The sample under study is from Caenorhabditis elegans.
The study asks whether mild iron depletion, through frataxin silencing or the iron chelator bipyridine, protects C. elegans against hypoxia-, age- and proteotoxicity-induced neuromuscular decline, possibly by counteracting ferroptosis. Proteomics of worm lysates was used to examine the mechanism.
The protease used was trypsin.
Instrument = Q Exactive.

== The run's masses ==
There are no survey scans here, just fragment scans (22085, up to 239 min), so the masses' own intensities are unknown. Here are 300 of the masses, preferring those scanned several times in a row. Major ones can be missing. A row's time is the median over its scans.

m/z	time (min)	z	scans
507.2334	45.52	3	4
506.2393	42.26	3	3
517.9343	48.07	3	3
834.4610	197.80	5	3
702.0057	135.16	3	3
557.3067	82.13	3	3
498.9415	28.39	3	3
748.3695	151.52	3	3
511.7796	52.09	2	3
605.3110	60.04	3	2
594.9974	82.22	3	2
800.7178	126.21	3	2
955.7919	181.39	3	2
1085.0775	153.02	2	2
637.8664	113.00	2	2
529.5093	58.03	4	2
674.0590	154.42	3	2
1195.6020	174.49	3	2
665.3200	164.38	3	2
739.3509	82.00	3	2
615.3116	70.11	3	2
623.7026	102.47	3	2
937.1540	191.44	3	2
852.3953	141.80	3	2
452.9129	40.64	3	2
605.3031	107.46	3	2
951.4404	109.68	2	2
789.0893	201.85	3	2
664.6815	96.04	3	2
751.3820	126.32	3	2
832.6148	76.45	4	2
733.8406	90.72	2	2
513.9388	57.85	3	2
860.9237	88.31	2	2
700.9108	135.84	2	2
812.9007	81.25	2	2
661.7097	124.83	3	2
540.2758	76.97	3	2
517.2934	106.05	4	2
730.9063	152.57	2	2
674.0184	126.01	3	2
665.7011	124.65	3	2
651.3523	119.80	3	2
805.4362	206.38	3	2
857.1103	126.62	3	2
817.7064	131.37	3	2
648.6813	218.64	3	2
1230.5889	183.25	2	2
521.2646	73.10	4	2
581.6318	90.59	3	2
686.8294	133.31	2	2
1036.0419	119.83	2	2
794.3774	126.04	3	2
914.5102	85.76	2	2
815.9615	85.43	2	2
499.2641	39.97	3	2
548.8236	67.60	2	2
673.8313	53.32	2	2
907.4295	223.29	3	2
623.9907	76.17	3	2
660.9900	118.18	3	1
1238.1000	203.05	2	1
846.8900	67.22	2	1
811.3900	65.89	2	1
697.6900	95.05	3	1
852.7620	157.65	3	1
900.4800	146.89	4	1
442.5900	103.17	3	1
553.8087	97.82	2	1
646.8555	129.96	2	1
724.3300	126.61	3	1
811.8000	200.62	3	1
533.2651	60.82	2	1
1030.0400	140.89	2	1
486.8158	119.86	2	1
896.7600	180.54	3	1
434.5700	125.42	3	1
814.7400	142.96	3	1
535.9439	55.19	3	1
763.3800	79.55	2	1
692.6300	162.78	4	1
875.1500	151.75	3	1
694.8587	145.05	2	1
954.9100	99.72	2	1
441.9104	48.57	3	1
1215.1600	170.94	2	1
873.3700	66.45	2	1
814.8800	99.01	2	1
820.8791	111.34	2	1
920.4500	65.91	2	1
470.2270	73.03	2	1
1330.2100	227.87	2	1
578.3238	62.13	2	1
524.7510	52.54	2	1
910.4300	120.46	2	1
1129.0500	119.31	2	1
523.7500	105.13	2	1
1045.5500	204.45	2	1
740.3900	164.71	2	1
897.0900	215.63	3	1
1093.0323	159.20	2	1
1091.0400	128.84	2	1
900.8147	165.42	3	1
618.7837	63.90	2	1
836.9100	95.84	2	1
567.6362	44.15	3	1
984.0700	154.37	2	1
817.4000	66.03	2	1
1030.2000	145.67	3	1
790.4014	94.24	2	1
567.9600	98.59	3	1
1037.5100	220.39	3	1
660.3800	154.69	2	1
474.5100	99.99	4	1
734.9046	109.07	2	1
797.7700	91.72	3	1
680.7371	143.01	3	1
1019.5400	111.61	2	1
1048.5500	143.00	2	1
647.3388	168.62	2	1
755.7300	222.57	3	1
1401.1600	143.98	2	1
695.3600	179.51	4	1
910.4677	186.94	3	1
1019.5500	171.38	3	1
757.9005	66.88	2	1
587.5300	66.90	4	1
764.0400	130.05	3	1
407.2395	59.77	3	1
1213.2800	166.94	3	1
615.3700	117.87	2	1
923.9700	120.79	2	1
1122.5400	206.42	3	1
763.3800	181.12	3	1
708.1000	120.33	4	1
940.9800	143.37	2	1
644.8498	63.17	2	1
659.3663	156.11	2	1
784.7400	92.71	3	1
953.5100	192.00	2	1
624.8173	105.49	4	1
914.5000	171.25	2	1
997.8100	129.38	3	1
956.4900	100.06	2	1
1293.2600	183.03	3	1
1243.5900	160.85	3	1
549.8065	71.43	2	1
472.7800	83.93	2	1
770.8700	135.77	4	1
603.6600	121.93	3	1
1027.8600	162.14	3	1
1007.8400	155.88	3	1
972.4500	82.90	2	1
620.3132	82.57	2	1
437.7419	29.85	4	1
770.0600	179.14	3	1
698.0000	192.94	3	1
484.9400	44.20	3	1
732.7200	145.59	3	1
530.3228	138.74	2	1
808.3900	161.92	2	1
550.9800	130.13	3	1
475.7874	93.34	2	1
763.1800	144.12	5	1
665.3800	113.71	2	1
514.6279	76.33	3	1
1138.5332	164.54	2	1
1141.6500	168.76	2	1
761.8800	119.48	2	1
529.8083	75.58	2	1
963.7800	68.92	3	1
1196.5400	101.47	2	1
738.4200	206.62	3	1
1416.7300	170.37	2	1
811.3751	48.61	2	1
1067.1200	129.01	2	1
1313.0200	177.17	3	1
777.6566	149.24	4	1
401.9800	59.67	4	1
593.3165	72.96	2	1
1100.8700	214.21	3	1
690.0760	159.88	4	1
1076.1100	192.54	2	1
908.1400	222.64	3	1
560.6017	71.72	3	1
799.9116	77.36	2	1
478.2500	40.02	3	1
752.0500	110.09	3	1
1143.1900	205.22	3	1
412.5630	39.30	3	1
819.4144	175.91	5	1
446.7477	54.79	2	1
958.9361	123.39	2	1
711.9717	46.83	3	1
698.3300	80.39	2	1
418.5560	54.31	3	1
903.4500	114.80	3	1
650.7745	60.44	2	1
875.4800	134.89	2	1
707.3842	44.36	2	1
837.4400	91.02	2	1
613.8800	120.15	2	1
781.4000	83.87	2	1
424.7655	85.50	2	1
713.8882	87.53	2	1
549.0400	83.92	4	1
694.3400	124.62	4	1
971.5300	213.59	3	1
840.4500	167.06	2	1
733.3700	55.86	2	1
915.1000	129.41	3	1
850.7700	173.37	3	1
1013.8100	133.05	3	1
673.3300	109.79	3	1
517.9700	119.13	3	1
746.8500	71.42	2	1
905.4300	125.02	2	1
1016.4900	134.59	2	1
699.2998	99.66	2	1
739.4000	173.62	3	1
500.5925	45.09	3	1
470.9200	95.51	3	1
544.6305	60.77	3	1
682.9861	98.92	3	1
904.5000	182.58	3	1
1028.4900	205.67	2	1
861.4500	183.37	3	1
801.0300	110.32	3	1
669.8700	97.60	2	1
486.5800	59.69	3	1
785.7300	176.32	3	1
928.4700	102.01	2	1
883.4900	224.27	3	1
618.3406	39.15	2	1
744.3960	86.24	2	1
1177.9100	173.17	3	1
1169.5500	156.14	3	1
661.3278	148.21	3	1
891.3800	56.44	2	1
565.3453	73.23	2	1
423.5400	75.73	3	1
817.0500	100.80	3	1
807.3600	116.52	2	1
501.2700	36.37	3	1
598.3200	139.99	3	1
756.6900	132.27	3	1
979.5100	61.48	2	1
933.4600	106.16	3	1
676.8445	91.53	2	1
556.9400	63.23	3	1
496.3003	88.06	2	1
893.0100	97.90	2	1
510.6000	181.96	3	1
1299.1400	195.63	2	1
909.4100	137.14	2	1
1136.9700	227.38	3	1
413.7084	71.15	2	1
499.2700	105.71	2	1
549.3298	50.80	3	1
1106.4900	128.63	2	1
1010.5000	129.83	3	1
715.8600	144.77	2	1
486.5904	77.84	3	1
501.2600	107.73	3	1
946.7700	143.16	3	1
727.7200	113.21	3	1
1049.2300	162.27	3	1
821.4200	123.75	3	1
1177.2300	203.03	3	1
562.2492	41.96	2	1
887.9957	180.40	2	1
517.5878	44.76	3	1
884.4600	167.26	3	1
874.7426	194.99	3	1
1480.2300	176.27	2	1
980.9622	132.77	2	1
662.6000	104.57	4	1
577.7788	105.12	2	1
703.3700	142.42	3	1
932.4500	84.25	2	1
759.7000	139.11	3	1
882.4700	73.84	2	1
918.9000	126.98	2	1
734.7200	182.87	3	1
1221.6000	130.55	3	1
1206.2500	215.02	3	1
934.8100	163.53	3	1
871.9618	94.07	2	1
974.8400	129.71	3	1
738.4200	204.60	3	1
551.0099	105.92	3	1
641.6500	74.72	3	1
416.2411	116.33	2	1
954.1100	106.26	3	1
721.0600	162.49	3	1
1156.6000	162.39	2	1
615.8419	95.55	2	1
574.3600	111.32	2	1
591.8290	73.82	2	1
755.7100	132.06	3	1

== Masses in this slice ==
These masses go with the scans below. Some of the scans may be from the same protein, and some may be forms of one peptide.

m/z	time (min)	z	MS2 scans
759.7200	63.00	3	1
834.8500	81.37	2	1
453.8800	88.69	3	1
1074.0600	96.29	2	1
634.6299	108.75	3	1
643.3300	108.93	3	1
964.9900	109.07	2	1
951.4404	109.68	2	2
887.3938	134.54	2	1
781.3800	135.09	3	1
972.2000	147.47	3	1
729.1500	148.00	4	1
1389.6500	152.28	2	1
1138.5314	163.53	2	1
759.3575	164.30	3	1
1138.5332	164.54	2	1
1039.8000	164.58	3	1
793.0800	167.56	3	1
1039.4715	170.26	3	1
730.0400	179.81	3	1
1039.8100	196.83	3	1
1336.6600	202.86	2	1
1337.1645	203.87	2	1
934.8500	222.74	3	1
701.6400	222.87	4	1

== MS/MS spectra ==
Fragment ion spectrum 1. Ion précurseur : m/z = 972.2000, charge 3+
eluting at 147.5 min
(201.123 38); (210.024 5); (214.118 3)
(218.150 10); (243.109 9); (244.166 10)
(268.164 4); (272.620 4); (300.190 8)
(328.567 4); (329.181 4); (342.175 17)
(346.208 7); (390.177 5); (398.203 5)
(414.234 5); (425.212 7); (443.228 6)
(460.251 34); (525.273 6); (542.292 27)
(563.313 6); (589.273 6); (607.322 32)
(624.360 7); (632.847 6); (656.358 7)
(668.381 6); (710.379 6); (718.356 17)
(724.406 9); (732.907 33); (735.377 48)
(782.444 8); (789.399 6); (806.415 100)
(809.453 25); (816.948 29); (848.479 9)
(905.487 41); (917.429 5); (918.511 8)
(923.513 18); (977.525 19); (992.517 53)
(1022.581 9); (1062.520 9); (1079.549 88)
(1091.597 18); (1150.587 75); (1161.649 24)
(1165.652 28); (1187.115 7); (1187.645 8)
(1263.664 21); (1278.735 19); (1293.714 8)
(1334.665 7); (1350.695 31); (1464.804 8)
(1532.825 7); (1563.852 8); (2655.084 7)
Peak labels: 218.150 -> y2 | 346.208 -> y3 | 460.251 -> y4 | 607.322 -> y5 | 735.377 -> y6 | 806.415 -> y7 | 905.487 -> y8 | 992.517 -> y9 | 1079.549 -> y10 | 1150.587 -> y11 | 1263.664 -> y12 | 1350.695 -> y13 | 201.123 -> b2 | 300.190 -> b3 | 414.234 -> b4 | 542.292 -> b5 | 710.379 -> b7 | 809.453 -> b8 | 1165.652 -> b11 | 1278.735 -> b12 | 668.381 -> b13 2+ | 1464.804 -> b14 | 732.907 -> b14 2+ | 1563.852 -> b15 | 782.444 -> b15 2+ | 329.181 -> y3-NH3 | 443.228 -> y4-NH3 | 718.356 -> y6-NH3 | 789.399 -> y7-NH3 | 1062.520 -> y10-NH3 | 525.273 -> b5-NH3 | 816.948 -> b16-H2O 2+ | 214.118 -> internal-VN | 243.109 -> internal-NQ | 268.164 -> internal-PAV | 342.175 -> internal-VNQ | 390.177 -> internal-QFN
Peptide candidates:
#1 TVVNQPAVKEVLGEVSLASSVAQFNQAK via the M+1 peak (confidence 0.99)

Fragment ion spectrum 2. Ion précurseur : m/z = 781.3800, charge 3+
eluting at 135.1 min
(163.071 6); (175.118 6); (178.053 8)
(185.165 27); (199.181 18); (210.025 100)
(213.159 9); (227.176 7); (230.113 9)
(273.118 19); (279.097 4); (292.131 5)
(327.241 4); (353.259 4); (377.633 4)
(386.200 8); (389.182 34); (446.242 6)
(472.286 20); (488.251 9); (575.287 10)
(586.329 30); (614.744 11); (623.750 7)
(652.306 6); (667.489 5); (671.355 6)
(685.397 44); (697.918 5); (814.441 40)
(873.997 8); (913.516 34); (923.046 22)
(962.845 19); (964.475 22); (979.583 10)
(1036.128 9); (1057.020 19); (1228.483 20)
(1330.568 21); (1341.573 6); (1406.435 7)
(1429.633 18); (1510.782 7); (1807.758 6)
Peak labels: 175.118 -> y1 | 472.286 -> y4 | 586.329 -> y5 | 685.397 -> y6 | 814.441 -> y7 | 1330.568 -> b11 | 1429.633 -> b12
Peptide candidates:
#1 AFLDYHGFSYEVVEVNPVTR (confidence 0.90)

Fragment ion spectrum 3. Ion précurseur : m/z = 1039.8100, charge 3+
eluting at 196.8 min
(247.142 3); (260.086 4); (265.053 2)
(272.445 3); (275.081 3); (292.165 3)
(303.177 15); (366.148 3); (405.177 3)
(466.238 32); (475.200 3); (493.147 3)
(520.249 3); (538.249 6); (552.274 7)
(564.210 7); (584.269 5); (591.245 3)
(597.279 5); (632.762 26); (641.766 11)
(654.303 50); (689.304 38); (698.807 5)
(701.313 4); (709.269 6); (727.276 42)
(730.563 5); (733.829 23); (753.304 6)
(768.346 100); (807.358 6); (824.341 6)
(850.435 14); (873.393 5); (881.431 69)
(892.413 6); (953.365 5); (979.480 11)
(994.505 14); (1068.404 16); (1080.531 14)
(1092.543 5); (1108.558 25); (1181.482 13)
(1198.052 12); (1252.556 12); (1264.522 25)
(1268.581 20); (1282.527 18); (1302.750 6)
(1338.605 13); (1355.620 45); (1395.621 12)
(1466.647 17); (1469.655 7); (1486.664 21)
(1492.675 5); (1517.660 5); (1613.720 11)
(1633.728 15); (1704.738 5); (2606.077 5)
Peak labels: 303.177 -> y2 | 466.238 -> y3 | 597.279 -> y4 | 654.303 -> y5 | 768.346 -> y6 | 881.431 -> y7 | 994.505 -> y8 | 1108.558 -> y9 | 1268.581 -> y10 | 1355.620 -> y11 | 1486.664 -> y12 | 1633.728 -> y13 | 1338.605 -> y11-NH3 | 564.210 -> b4-NH3 | 727.276 -> b5-NH3 | 953.365 -> b7-NH3 | 1068.404 -> b8-NH3 | 1181.482 -> b9-NH3 | 591.245 -> b9-NH3 2+ | 1282.527 -> b10-NH3 | 641.766 -> b10-NH3 2+ | 1395.621 -> b11-NH3 | 1466.647 -> b12-NH3 | 733.829 -> b12-NH3 2+ | 1613.720 -> b13-NH3 | 807.358 -> b13-NH3 2+ | 275.081 -> internal-C[+57.0215]N | 292.165 -> internal-YK | 366.148 -> internal-FMS | 475.200 -> internal-SC[+57.0215]NL | 584.269 -> internal-EYKY
Peptide candidates:
#1 C[+57.0215]EYKYPEDLTLAFMSC[+57.0215]NLINGMYQR via the M+1 peak (confidence 0.99)

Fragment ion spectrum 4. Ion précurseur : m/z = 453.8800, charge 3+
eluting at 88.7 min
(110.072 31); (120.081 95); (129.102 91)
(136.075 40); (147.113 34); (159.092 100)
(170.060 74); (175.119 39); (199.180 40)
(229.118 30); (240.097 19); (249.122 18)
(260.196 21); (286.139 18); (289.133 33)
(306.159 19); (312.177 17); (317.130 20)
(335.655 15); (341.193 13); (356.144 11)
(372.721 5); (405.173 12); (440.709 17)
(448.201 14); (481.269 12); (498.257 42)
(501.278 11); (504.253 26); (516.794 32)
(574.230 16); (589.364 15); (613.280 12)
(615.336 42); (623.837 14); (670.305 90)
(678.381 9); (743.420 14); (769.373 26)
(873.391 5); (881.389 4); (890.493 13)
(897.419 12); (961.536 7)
Peak labels: 175.119 -> y1 | 312.177 -> y2 | 498.257 -> y3 | 613.280 -> y4 | 670.305 -> y5 | 335.655 -> y5 2+ | 769.373 -> y6 | 440.709 -> y7-NH3 2+ | 574.230 -> b4-NH3 | 306.159 -> a2 | 448.201 -> prec-NH3 3+ | 405.173 -> internal-FEQ | 110.072 -> imm(H) | 120.081 -> imm(F) | 159.092 -> imm(W)
Peptide candidates:
#1 WFEQVGDWHR (confidence 0.99)

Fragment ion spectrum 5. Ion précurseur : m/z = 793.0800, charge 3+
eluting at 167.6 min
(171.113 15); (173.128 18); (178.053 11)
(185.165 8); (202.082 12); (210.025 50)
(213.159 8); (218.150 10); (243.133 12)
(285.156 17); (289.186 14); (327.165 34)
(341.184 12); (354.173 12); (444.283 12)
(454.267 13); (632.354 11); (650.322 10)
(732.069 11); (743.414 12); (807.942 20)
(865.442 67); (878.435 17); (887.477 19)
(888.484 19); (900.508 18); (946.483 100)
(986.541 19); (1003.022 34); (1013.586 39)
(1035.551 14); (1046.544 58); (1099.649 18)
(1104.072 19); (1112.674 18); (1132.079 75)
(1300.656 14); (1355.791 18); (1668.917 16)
Peak labels: nothing assigned
Peptide candidates: unknown

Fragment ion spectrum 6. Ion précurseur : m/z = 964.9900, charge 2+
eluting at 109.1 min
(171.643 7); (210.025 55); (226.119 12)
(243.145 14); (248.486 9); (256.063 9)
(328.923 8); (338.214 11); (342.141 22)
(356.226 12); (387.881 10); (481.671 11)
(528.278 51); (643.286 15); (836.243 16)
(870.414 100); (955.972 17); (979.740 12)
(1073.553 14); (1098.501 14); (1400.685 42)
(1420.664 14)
Peak labels: 342.141 -> y3 | 1400.685 -> y13 | 243.145 -> b2 | 356.226 -> b3 | 528.278 -> b5 | 226.119 -> b2-NH3 | 338.214 -> b3-H2O | 955.972 -> prec-NH3 2+
Peptide candidates:
#1 NKLGDPIAGNFFLAQHEG via the M+1 peak (confidence 0.60)

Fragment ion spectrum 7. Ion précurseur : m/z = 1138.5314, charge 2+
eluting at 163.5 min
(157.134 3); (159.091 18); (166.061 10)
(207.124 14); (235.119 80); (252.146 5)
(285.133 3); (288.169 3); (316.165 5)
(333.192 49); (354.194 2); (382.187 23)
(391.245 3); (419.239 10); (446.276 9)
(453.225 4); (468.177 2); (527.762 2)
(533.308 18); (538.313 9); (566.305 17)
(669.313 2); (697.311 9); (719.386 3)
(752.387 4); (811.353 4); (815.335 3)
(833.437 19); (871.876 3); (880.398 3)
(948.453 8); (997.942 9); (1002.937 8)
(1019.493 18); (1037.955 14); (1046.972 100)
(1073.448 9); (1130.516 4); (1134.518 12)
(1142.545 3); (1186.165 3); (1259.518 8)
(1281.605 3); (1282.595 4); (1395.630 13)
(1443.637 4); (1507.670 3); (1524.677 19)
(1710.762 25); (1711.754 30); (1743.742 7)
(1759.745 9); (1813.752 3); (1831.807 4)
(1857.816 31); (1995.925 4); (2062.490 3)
Peak labels: 333.192 -> y2 | 446.276 -> y3 | 533.308 -> y4 | 719.386 -> y5 | 833.437 -> y6 | 948.453 -> y7 | 1019.493 -> y8 | 1134.518 -> y9 | 1395.630 -> y11 | 1524.677 -> y12 | 1710.762 -> y13 | 1857.816 -> y14 | 997.942 -> y15 2+ | 419.239 -> b4 | 566.305 -> b5 | 752.387 -> b6 | 1142.545 -> b9 | 1443.637 -> b12 | 1743.742 -> b14 | 316.165 -> y2-NH3 | 1037.955 -> y16-NH3 2+ | 1813.752 -> b15-NH3 | 157.134 -> a2 | 391.245 -> a4 | 538.313 -> a5 | 207.124 -> internal-PH-CO | 235.119 -> internal-PH | 285.133 -> internal-HF | 382.187 -> internal-PHF | 697.311 -> internal-PHFWE | 811.353 -> internal-PHFWEN | 159.091 -> imm(W) | 1711.754 -> y13 13C
Peptide candidates:
#1 AIPHFWENFDADNWSIWK (confidence 0.99)

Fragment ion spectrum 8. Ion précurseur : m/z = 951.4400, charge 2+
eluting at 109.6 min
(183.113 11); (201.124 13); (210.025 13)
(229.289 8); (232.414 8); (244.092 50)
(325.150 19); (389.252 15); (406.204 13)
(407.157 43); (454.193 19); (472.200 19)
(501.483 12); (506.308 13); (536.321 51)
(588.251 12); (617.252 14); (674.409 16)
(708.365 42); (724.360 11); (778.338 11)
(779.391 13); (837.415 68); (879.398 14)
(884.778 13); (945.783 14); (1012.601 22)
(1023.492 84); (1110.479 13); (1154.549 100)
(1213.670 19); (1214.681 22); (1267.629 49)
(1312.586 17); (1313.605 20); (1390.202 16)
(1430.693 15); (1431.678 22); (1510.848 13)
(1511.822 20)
Peak labels: 389.252 -> y4 | 536.321 -> y5 | 708.365 -> y7 | 837.415 -> y8 | 1023.492 -> y9 | 1154.549 -> y10 | 1267.629 -> y11 | 1430.693 -> y12 | 472.200 -> b4 | 879.398 -> b7 | 325.150 -> b3-H2O | 454.193 -> b4-H2O | 617.252 -> b5-H2O | 201.124 -> a2 | 244.092 -> internal-NE | 407.157 -> internal-NEY
Peptide candidates:
#1 EVNEYLMWEGDFGGKK (confidence 0.99)

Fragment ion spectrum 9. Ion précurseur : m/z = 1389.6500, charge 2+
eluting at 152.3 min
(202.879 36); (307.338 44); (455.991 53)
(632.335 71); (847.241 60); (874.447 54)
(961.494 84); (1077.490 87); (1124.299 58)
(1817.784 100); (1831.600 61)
Peak labels: 1077.490 -> y8 | 1817.784 -> y14 | 632.335 -> b6 | 961.494 -> b9
Peptide candidates:
#1 GDKLAFELSPDWQVDYESYTWTK (confidence 0.60)

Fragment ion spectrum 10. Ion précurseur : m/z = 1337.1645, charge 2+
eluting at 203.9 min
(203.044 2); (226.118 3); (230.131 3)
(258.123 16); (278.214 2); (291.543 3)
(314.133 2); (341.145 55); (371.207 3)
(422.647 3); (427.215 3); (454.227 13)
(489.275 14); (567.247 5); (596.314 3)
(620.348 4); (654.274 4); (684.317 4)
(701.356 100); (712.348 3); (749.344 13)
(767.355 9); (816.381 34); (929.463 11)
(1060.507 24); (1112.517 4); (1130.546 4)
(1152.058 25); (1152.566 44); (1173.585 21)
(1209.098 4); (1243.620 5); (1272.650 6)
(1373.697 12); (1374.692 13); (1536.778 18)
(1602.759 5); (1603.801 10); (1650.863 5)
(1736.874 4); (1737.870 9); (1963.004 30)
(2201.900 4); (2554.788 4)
Peak labels: 489.275 -> y4 | 701.356 -> y6 | 816.381 -> y7 | 929.463 -> y8 | 1060.507 -> y9 | 1173.585 -> y10 | 1272.650 -> y11 | 1373.697 -> y12 | 1536.778 -> y13 | 1736.874 -> y15 | 1963.004 -> y17 | 1152.058 -> y21 2+ | 258.123 -> b2 | 371.207 -> b3 | 596.314 -> b6 | 684.317 -> y6-NH3 | 230.131 -> a2 | 226.118 -> internal-PGA | 314.133 -> internal-PES | 341.145 -> internal-PGAD | 427.215 -> internal-PESI | 1152.566 -> y21 2+ 13C | 1374.692 -> y12 13C
Peptide candidates:
#1 WALPGADPESIYTVLMIDPDNLSR (confidence 0.99)

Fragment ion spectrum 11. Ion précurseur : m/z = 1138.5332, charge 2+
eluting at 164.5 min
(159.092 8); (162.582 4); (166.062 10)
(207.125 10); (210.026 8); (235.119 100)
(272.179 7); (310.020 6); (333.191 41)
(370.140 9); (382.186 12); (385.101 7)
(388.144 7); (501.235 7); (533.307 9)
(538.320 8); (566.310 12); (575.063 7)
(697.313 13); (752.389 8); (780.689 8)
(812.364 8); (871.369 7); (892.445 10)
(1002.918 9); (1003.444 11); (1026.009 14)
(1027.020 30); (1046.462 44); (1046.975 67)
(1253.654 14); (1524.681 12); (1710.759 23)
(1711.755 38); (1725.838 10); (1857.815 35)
Same precursor as scan 7. The peaks in common include that scan's b5, b6, y2, y4, y12, y13 and y14.
Peak labels: 333.191 -> y2 | 533.307 -> y4 | 1524.681 -> y12 | 1710.759 -> y13 | 1857.815 -> y14 | 1046.462 -> y16 2+ | 566.310 -> b5 | 752.389 -> b6 | 382.186 -> internal-PHF | 697.313 -> internal-PHFWE | 159.092 -> imm(W) | 1711.755 -> y13 13C
Peptide candidates:
#1 AIPHFWENFDADNWSIWK (confidence 0.90)

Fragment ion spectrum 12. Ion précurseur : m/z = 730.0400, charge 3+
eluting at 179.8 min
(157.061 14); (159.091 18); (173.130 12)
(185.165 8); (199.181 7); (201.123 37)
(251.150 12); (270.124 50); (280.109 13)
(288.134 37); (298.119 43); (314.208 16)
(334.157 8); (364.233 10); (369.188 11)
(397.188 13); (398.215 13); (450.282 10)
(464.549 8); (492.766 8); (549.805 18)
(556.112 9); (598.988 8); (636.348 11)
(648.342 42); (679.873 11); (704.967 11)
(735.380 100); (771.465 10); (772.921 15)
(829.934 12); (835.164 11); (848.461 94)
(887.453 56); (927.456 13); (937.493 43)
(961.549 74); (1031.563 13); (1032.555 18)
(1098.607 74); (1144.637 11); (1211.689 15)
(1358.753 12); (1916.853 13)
Peak labels: 648.342 -> y5 | 735.380 -> y6 | 848.461 -> y7 | 961.549 -> y8 | 1098.607 -> y9 | 549.805 -> y9 2+ | 1211.689 -> y10 | 1358.753 -> y11 | 679.873 -> y11 2+ | 772.921 -> y12 2+ | 829.934 -> y13 2+ | 887.453 -> y14 2+ | 298.119 -> b2-H2O | 397.188 -> b3-H2O | 288.134 -> a2 | 173.130 -> internal-IS-CO | 201.123 -> internal-IS | 251.150 -> internal-IH | 314.208 -> internal-LIS | 334.157 -> internal-WF | 364.233 -> internal-IHL | 398.215 -> internal-FIH | 159.091 -> imm(W)
Peptide candidates:
#1 EWVDNWFIHLISPNVYR (confidence 0.99)

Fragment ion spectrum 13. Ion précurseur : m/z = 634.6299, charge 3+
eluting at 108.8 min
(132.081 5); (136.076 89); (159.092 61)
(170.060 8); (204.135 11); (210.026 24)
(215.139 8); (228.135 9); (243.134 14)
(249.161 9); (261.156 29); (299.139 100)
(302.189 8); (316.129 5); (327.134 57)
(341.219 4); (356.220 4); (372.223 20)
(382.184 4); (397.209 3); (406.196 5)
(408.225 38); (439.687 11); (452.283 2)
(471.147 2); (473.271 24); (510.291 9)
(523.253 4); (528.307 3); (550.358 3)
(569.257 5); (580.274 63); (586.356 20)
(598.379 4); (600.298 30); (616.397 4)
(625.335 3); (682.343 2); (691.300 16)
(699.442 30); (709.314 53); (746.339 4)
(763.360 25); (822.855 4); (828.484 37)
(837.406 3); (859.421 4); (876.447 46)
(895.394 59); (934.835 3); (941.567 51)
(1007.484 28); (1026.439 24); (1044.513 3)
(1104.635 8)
Peak labels: 204.135 -> y2 | 261.156 -> y3 | 408.225 -> y4 | 523.253 -> y5 | 580.274 -> y6 | 709.314 -> y7 | 895.394 -> y8 | 1026.439 -> y9 | 600.298 -> b5 | 763.360 -> b6 | 382.184 -> b6 2+ | 876.447 -> b7 | 1007.484 -> b8 | 691.300 -> y7-H2O | 439.687 -> y8-NH3 2+ | 746.339 -> b6-NH3 | 859.421 -> b7-NH3 | 316.129 -> internal-WE | 406.196 -> internal-EYL | 136.076 -> imm(Y) | 159.092 -> imm(W)
Peptide candidates:
#1 KEVNEYLMWEGDFGGK (confidence 0.99)
Probable second peptide in the scan: YYIELITAPGK, 2+, precursor 634.35. Ions: 327.134 -> b2 | 372.223 -> y4 | 473.271 -> y5 | 569.257 -> b4 | 586.356 -> y6 | 682.343 -> b5 | 699.442 -> y7 | 828.484 -> y8 | 941.567 -> y9 | 1104.635 -> y10

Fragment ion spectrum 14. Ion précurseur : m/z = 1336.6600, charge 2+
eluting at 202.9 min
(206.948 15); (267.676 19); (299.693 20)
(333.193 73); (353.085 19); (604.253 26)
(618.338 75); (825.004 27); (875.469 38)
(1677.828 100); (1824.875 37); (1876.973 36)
Peak labels: 333.193 -> y2 | 618.338 -> y4 | 875.469 -> y7 | 1677.828 -> y15 | 1824.875 -> y16 | 604.253 -> b6-H2O
Peptide candidates:
#1 NAFASMILFGTDNNSTISGIWVWK (confidence 0.60)

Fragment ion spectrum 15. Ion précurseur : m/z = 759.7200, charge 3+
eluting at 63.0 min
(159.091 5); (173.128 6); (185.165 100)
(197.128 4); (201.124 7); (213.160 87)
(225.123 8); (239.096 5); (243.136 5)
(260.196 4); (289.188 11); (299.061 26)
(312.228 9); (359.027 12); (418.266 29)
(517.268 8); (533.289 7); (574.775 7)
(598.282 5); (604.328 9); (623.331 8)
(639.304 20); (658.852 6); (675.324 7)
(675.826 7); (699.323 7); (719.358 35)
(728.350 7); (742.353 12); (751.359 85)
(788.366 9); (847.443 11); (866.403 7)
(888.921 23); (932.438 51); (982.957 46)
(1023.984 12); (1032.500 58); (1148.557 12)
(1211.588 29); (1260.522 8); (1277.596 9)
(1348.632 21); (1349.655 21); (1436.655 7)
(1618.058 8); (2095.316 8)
Peak labels: nothing assigned
Peptide candidates: unidentified

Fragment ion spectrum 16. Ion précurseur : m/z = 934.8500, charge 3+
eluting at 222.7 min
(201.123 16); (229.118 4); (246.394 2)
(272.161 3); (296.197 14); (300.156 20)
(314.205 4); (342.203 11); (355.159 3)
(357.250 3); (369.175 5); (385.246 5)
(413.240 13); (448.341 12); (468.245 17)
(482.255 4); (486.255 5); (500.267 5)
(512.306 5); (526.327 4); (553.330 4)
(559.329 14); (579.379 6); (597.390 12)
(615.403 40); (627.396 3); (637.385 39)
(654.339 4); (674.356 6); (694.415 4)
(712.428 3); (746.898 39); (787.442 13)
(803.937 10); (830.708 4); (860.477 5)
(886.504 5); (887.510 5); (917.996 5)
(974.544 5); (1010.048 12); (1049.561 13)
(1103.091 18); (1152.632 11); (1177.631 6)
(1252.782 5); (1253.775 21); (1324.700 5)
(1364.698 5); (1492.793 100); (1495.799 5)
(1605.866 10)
Peak labels: 559.329 -> y5 | 674.356 -> y6 | 787.442 -> y7 | 886.504 -> y8 | 1049.561 -> y9 | 1177.631 -> y10 | 1324.700 -> y11 | 1492.793 -> y13 | 746.898 -> y13 2+ | 1605.866 -> y14 | 201.123 -> b2 | 314.205 -> b3 | 385.246 -> b4 | 500.267 -> b5 | 654.339 -> y11-NH3 2+ | 296.197 -> b3-H2O | 482.255 -> b5-H2O | 357.250 -> a4 | 229.118 -> internal-LD | 272.161 -> internal-SLA | 300.156 -> internal-LAD | 342.203 -> internal-LDL | 413.240 -> internal-ALDL | 887.510 -> y8 13C
Peptide candidates:
#1 LSLADVSVALDLLPAFQYVLDANARK (confidence 0.99)

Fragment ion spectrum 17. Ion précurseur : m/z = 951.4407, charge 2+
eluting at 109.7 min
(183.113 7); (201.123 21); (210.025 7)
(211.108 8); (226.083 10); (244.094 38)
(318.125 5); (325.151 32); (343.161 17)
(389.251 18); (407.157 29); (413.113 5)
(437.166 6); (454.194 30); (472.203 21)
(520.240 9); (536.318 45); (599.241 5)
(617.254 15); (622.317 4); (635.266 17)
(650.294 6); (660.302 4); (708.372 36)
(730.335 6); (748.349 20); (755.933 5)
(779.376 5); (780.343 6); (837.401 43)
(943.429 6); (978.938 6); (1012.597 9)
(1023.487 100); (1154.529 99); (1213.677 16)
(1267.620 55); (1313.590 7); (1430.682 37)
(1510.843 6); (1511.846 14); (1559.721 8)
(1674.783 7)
The same precursor as scan 8 and at about the same time. Recurring here: scan 8's y4, y5, y7, y8, y9, y10, y11 and y12.
Peak labels: 389.251 -> y4 | 536.318 -> y5 | 708.372 -> y7 | 837.401 -> y8 | 1023.487 -> y9 | 1154.529 -> y10 | 1267.620 -> y11 | 1430.682 -> y12 | 1559.721 -> y13 | 343.161 -> b3 | 472.203 -> b4 | 635.266 -> b5 | 748.349 -> b6 | 211.108 -> b2-H2O | 325.151 -> b3-H2O | 454.194 -> b4-H2O | 617.254 -> b5-H2O | 730.335 -> b6-H2O | 201.123 -> a2 | 226.083 -> internal-NE-H2O | 244.094 -> internal-NE | 318.125 -> internal-MW | 407.157 -> internal-NEY | 520.240 -> internal-NEYL
Peptide candidates:
#1 EVNEYLMWEGDFGGKK (confidence 0.98)

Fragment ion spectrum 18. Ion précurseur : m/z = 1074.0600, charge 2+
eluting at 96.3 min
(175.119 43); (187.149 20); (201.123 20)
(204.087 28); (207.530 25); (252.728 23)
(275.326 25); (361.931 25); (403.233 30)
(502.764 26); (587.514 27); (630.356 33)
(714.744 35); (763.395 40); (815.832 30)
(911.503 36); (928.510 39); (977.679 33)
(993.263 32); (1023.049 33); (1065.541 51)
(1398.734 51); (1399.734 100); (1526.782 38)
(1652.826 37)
Peak labels: 175.119 -> y1 | 403.233 -> y3 | 630.356 -> y5 | 928.510 -> y8 | 1398.734 -> y12 | 201.123 -> b2 | 911.503 -> y8-NH3 | 1065.541 -> prec-NH3 2+
Peptide candidates:
#1 TVEQYKNELNGQLQVLDR (confidence 0.90)

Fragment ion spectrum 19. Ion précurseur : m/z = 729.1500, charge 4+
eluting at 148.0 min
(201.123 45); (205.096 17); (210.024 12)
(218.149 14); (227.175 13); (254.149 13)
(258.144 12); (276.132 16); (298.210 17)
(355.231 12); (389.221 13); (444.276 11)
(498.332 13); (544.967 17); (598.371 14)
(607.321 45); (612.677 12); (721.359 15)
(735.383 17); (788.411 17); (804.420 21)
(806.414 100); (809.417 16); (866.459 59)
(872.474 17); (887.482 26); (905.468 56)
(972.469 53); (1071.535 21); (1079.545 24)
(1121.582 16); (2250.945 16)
Peak labels: 218.149 -> y2 | 607.321 -> y5 | 735.383 -> y6 | 806.414 -> y7 | 905.468 -> y8 | 1079.545 -> y10 | 201.123 -> b2 | 809.417 -> y16-H2O 2+ | 866.459 -> y17-NH3 2+ | 258.144 -> internal-KE | 276.132 -> internal-QF
Peptide candidates:
#1 TVVNQPAVKEVLGEVSLASSVAQFNQAK (confidence 0.90)

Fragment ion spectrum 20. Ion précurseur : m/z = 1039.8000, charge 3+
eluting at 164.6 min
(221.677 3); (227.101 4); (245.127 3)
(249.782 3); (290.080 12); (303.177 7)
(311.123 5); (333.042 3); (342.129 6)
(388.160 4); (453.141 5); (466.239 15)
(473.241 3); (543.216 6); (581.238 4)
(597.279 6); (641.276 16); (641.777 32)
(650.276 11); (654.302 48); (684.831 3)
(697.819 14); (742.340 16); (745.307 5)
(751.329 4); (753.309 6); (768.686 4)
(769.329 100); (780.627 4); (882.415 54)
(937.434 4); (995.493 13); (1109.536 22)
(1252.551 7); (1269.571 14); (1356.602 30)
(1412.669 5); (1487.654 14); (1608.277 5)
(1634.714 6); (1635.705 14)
Peak labels: 303.177 -> y2 | 466.239 -> y3 | 597.279 -> y4 | 654.302 -> y5 | 769.329 -> y6 | 882.415 -> y7 | 995.493 -> y8 | 1109.536 -> y9 | 1269.571 -> y10 | 1356.602 -> y11 | 1487.654 -> y12 | 1634.714 -> y13 | 290.080 -> b2 | 453.141 -> b3 | 581.238 -> b4 | 543.216 -> b8 2+ | 650.276 -> b10 2+ | 742.340 -> b12 2+ | 1252.551 -> y10-NH3 | 641.276 -> b10-H2O 2+ | 697.819 -> b11-H2O 2+ | 227.101 -> internal-PE | 342.129 -> internal-PED
Peptide candidates:
#1 C[+57.0215]EYKYPEDLTLAFMSC[+57.0215]NLIN[+0.9840]GMYQR (confidence 0.99)

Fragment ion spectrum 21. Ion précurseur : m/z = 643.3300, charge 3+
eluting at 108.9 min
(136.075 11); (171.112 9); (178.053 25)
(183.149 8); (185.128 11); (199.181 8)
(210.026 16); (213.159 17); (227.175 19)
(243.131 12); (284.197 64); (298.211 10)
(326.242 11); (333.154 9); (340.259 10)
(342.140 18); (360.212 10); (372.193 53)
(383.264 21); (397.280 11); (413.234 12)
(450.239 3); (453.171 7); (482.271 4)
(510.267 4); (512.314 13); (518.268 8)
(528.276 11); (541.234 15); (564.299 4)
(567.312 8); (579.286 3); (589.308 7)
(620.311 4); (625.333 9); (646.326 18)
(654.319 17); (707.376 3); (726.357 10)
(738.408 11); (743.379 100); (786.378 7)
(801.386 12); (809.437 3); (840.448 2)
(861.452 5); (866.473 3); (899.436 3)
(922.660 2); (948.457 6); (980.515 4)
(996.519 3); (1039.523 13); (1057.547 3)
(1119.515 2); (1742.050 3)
Peak labels: 342.140 -> y3 | 541.234 -> y5 | 654.319 -> y6 | 801.386 -> y7 | 948.457 -> y8 | 1119.515 -> y10 | 528.276 -> b5 | 625.333 -> b6 | 738.408 -> b7 | 809.437 -> b8 | 866.473 -> b9 | 980.515 -> b10 | 564.299 -> b11 2+ | 453.171 -> y4-NH3 | 510.267 -> b5-H2O
Peptide candidates:
#1 NKLGDPIAGNFFLAQHEG (confidence 0.99)

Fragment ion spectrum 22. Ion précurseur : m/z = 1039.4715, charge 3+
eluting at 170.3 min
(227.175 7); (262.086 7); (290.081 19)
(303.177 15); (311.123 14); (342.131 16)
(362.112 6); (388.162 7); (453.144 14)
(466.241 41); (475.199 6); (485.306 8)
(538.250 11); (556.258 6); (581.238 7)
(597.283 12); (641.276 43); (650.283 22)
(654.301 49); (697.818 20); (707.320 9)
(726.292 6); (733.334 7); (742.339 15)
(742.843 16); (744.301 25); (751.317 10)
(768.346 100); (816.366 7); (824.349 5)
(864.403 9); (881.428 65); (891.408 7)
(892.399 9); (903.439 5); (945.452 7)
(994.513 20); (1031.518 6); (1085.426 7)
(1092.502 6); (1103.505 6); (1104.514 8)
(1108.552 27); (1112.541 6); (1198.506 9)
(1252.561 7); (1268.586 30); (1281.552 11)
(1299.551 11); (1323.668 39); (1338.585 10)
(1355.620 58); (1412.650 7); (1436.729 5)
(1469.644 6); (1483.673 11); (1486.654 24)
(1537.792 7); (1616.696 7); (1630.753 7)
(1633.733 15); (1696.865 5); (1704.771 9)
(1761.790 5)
Against scan 20, the neutral mass is about 0.99 Da lighter. Shared peaks include scan 20's b3, b4, b10 2+, b12 2+, y2, y3, y4 and y5. Shifted by that mass: scan 20's y6 to 768.346, y7 to 881.428, y8 to 994.513, y9 to 1108.552, y10 to 1268.586.
Peak labels: 303.177 -> y2 | 466.241 -> y3 | 597.283 -> y4 | 654.301 -> y5 | 768.346 -> y6 | 881.428 -> y7 | 994.513 -> y8 | 1108.552 -> y9 | 1268.586 -> y10 | 1355.620 -> y11 | 1486.654 -> y12 | 1633.733 -> y13 | 1704.771 -> y14 | 290.081 -> b2 | 453.144 -> b3 | 581.238 -> b4 | 744.301 -> b5 | 1085.426 -> b8 | 1198.506 -> b9 | 1299.551 -> b10 | 650.283 -> b10 2+ | 1412.650 -> b11 | 1483.673 -> b12 | 742.339 -> b12 2+ | 1630.753 -> b13 | 1761.790 -> b14 | 751.317 -> y6-NH3 | 864.403 -> y7-NH3 | 1338.585 -> y11-NH3 | 1469.644 -> y12-NH3 | 1616.696 -> y13-NH3 | 726.292 -> b5-H2O | 1281.552 -> b10-H2O | 641.276 -> b10-H2O 2+ | 697.818 -> b11-H2O 2+ | 733.334 -> b12-H2O 2+ | 262.086 -> a2 | 227.175 -> internal-LI | 342.131 -> internal-PED | 362.112 -> internal-SC[+57.0215]N | 388.162 -> internal-C[+57.0215]NL | 475.199 -> internal-SC[+57.0215]NL | 556.258 -> internal-PEDLT | 742.843 -> b12 2+ 13C
Peptide candidates:
#1 C[+57.0215]EYKYPEDLTLAFMSC[+57.0215]NLINGMYQR (confidence 0.99)

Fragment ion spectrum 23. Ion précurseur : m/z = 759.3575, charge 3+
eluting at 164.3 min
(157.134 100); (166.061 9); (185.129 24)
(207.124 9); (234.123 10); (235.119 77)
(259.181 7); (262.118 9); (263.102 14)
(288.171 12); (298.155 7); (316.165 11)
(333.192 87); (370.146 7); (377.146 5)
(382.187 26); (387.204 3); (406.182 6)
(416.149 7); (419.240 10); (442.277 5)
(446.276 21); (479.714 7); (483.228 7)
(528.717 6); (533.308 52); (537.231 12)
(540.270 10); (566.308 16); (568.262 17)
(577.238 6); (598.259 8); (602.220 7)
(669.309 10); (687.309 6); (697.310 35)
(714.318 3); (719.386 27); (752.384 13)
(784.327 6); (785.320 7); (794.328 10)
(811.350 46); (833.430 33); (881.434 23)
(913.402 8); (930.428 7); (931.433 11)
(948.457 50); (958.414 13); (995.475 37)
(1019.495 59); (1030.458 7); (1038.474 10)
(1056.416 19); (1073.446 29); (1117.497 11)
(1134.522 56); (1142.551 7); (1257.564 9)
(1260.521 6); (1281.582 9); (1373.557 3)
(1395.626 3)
Same neutral mass as scan 11, in a different charge state and at about the same time. Shared peaks include scan 11's b5, b6, y2 and y4.
Peak labels: 333.192 -> y2 | 446.276 -> y3 | 533.308 -> y4 | 719.386 -> y5 | 833.430 -> y6 | 948.457 -> y7 | 1019.495 -> y8 | 1134.522 -> y9 | 1281.582 -> y10 | 1395.626 -> y11 | 185.129 -> b2 | 419.240 -> b4 | 566.308 -> b5 | 752.384 -> b6 | 881.434 -> b7 | 995.475 -> b8 | 1142.551 -> b9 | 1257.564 -> b10 | 316.165 -> y2-NH3 | 931.433 -> y7-NH3 | 1117.497 -> y9-NH3 | 157.134 -> a2 | 207.124 -> internal-PH-CO | 234.123 -> internal-NF-CO | 235.119 -> internal-PH | 262.118 -> internal-NF | 263.102 -> internal-FD | 377.146 -> internal-NFD | 382.187 -> internal-PHF | 387.204 -> internal-WSI | 568.262 -> internal-PHFW | 577.238 -> internal-FWEN | 697.310 -> internal-PHFWE | 811.350 -> internal-PHFWEN
Peptide candidates:
#1 AIPHFWENFDADNWSIWK (confidence 0.99)

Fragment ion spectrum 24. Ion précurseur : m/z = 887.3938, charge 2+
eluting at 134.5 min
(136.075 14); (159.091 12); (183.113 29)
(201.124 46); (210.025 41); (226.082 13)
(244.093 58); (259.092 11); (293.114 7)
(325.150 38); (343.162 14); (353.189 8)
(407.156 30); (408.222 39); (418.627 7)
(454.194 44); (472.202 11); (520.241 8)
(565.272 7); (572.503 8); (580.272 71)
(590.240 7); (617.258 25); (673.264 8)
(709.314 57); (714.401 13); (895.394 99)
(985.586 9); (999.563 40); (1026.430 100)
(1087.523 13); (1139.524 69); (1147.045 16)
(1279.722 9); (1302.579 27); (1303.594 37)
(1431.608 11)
Relative to scan 8, this peptide measures about 128.09 Da lighter. The peaks in common include scan 8's b4. Moved by the same mass: scan 8's y5 to 408.222 (y4 here), y7 to 580.272 (y6 here), y8 to 709.314 (y7 here), y9 to 895.394 (y8 here), y11 to 1139.524 (y10 here).
Peak labels: 408.222 -> y4 | 580.272 -> y6 | 709.314 -> y7 | 895.394 -> y8 | 1026.430 -> y9 | 1139.524 -> y10 | 1302.579 -> y11 | 1431.608 -> y12 | 343.162 -> b3 | 472.202 -> b4 | 325.150 -> b3-H2O | 454.194 -> b4-H2O | 617.258 -> b5-H2O | 201.124 -> a2 | 226.082 -> internal-NE-H2O | 244.093 -> internal-NE | 293.114 -> internal-EY | 407.156 -> internal-NEY | 520.241 -> internal-NEYL | 136.075 -> imm(Y) | 159.091 -> imm(W) | 1303.594 -> y11 13C
Peptide candidates:
#1 EVNEYLMWEGDFGGK (confidence 0.90)
#2 ENVEYLMWEGDFGGK (confidence 0.05)

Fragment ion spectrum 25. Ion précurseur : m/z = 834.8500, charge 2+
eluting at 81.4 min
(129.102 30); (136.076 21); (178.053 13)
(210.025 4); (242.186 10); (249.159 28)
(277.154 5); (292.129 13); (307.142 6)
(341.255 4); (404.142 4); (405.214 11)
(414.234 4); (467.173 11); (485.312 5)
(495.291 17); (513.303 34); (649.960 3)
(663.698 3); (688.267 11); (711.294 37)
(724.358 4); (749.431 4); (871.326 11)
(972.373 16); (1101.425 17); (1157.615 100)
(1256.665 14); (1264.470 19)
Peak labels: 307.142 -> y2 | 467.173 -> y3 | 711.294 -> y5 | 871.326 -> y6 | 972.373 -> y7 | 1101.425 -> y8 | 1264.470 -> y9 | 277.154 -> b2 | 405.214 -> b3 | 129.102 -> y1-H2O | 249.159 -> a2 | 292.129 -> internal-YQ | 136.076 -> imm(Y)
Peptide candidates:
#1 LYQYETC[+57.0215]PFC[+57.0215]C[+57.0215]K (confidence 0.99)

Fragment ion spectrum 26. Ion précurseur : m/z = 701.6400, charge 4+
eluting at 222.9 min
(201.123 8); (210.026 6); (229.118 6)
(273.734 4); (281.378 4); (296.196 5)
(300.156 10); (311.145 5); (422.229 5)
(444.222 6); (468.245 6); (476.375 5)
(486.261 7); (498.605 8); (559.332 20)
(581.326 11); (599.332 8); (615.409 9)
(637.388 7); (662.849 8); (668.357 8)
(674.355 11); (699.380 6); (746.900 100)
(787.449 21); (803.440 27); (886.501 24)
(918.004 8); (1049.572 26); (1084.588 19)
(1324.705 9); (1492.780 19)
Peak labels: 559.332 -> y5 | 674.355 -> y6 | 787.449 -> y7 | 886.501 -> y8 | 1049.572 -> y9 | 1324.705 -> y11 | 662.849 -> y11 2+ | 1492.780 -> y13 | 746.900 -> y13 2+ | 803.440 -> y14 2+ | 201.123 -> b2 | 599.332 -> b6 | 1084.588 -> b11 | 296.196 -> b3-H2O | 581.326 -> b6-H2O | 668.357 -> b7-H2O | 229.118 -> internal-LD | 300.156 -> internal-LAD | 444.222 -> internal-PAFQ
Peptide candidates:
#1 LSLADVSVALDLLPAFQYVLDANARK via the M+1 peak (confidence 0.90)

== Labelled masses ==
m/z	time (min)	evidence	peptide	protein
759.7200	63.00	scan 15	not assigned	-
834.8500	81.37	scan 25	LYQYETC[+57.0215]PFC[+57.0215]C[+57.0215]K	pges-2
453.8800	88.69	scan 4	WFEQVGDWHR	pges-2
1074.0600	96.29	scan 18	TVEQYKNELNGQLQVLDR	eef-1G
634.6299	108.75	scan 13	KEVNEYLMWEGDFGGK	eef-1G
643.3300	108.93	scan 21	NKLGDPIAGNFFLAQHEG	Phosphatidylethanolamine-binding protein (Q9XW37)
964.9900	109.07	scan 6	NKLGDPIAGNFFLAQHEG via the M+1 peak (uncertain)	Phosphatidylethanolamine-binding protein (Q9XW37), if the peptide is right
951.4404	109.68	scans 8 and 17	EVNEYLMWEGDFGGKK	eef-1G
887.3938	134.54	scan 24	EVNEYLMWEGDFGGK	eef-1G
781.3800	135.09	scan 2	AFLDYHGFSYEVVEVNPVTR	pges-2
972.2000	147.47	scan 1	TVVNQPAVKEVLGEVSLASSVAQFNQAK via the M+1 peak	eef-1G
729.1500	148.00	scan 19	TVVNQPAVKEVLGEVSLASSVAQFNQAK	eef-1G
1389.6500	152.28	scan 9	GDKLAFELSPDWQVDYESYTWTK (uncertain)	eef-1G, if the peptide is right
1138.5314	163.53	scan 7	AIPHFWENFDADNWSIWK	eef-1G
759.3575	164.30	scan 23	AIPHFWENFDADNWSIWK	eef-1G
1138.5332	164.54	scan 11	AIPHFWENFDADNWSIWK	eef-1G
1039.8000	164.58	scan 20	C[+57.0215]EYKYPEDLTLAFMSC[+57.0215]NLIN[+0.9840]GMYQR	eef-1G
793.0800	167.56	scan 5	not assigned	-
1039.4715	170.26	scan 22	C[+57.0215]EYKYPEDLTLAFMSC[+57.0215]NLINGMYQR	eef-1G
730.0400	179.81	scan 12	EWVDNWFIHLISPNVYR	pges-2
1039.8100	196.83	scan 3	C[+57.0215]EYKYPEDLTLAFMSC[+57.0215]NLINGMYQR via the M+1 peak	eef-1G
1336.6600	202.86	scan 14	NAFASMILFGTDNNSTISGIWVWK (uncertain)	eef-1G, if the peptide is right
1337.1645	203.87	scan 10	WALPGADPESIYTVLMIDPDNLSR	Phosphatidylethanolamine-binding protein (Q9XW37)
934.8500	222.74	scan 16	LSLADVSVALDLLPAFQYVLDANARK	eef-1G
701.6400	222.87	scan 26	LSLADVSVALDLLPAFQYVLDANARK via the M+1 peak	eef-1G

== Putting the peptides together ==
- Scans 1, 3, 7, 8, 11, 13, 16, 17, 18, 19, 20, 22, 23, 24 and 26: 8 peptides of Probable elongation factor 1-gamma (eef-1G, P54412). These scans cover residues 105-122, 135-160, 171-198, 269-311 and 374-390 of its 398 residues. Scans 9 and 14 may belong here too.
- Scans 2, 4, 12 and 25: 4 peptides of Prostaglandin E synthase 2 (pges-2, Q21925). These scans cover residues 68-79, 82-101, 195-211 and 222-231 of its 347 residues.
- Scans 10 and 21: 2 peptides of Phosphatidylethanolamine-binding protein (CELE_Y69E1A.5, Q9XW37). These scans cover residues 52-75 and 155-172 of its 172 residues. Scan 6 may belong here too.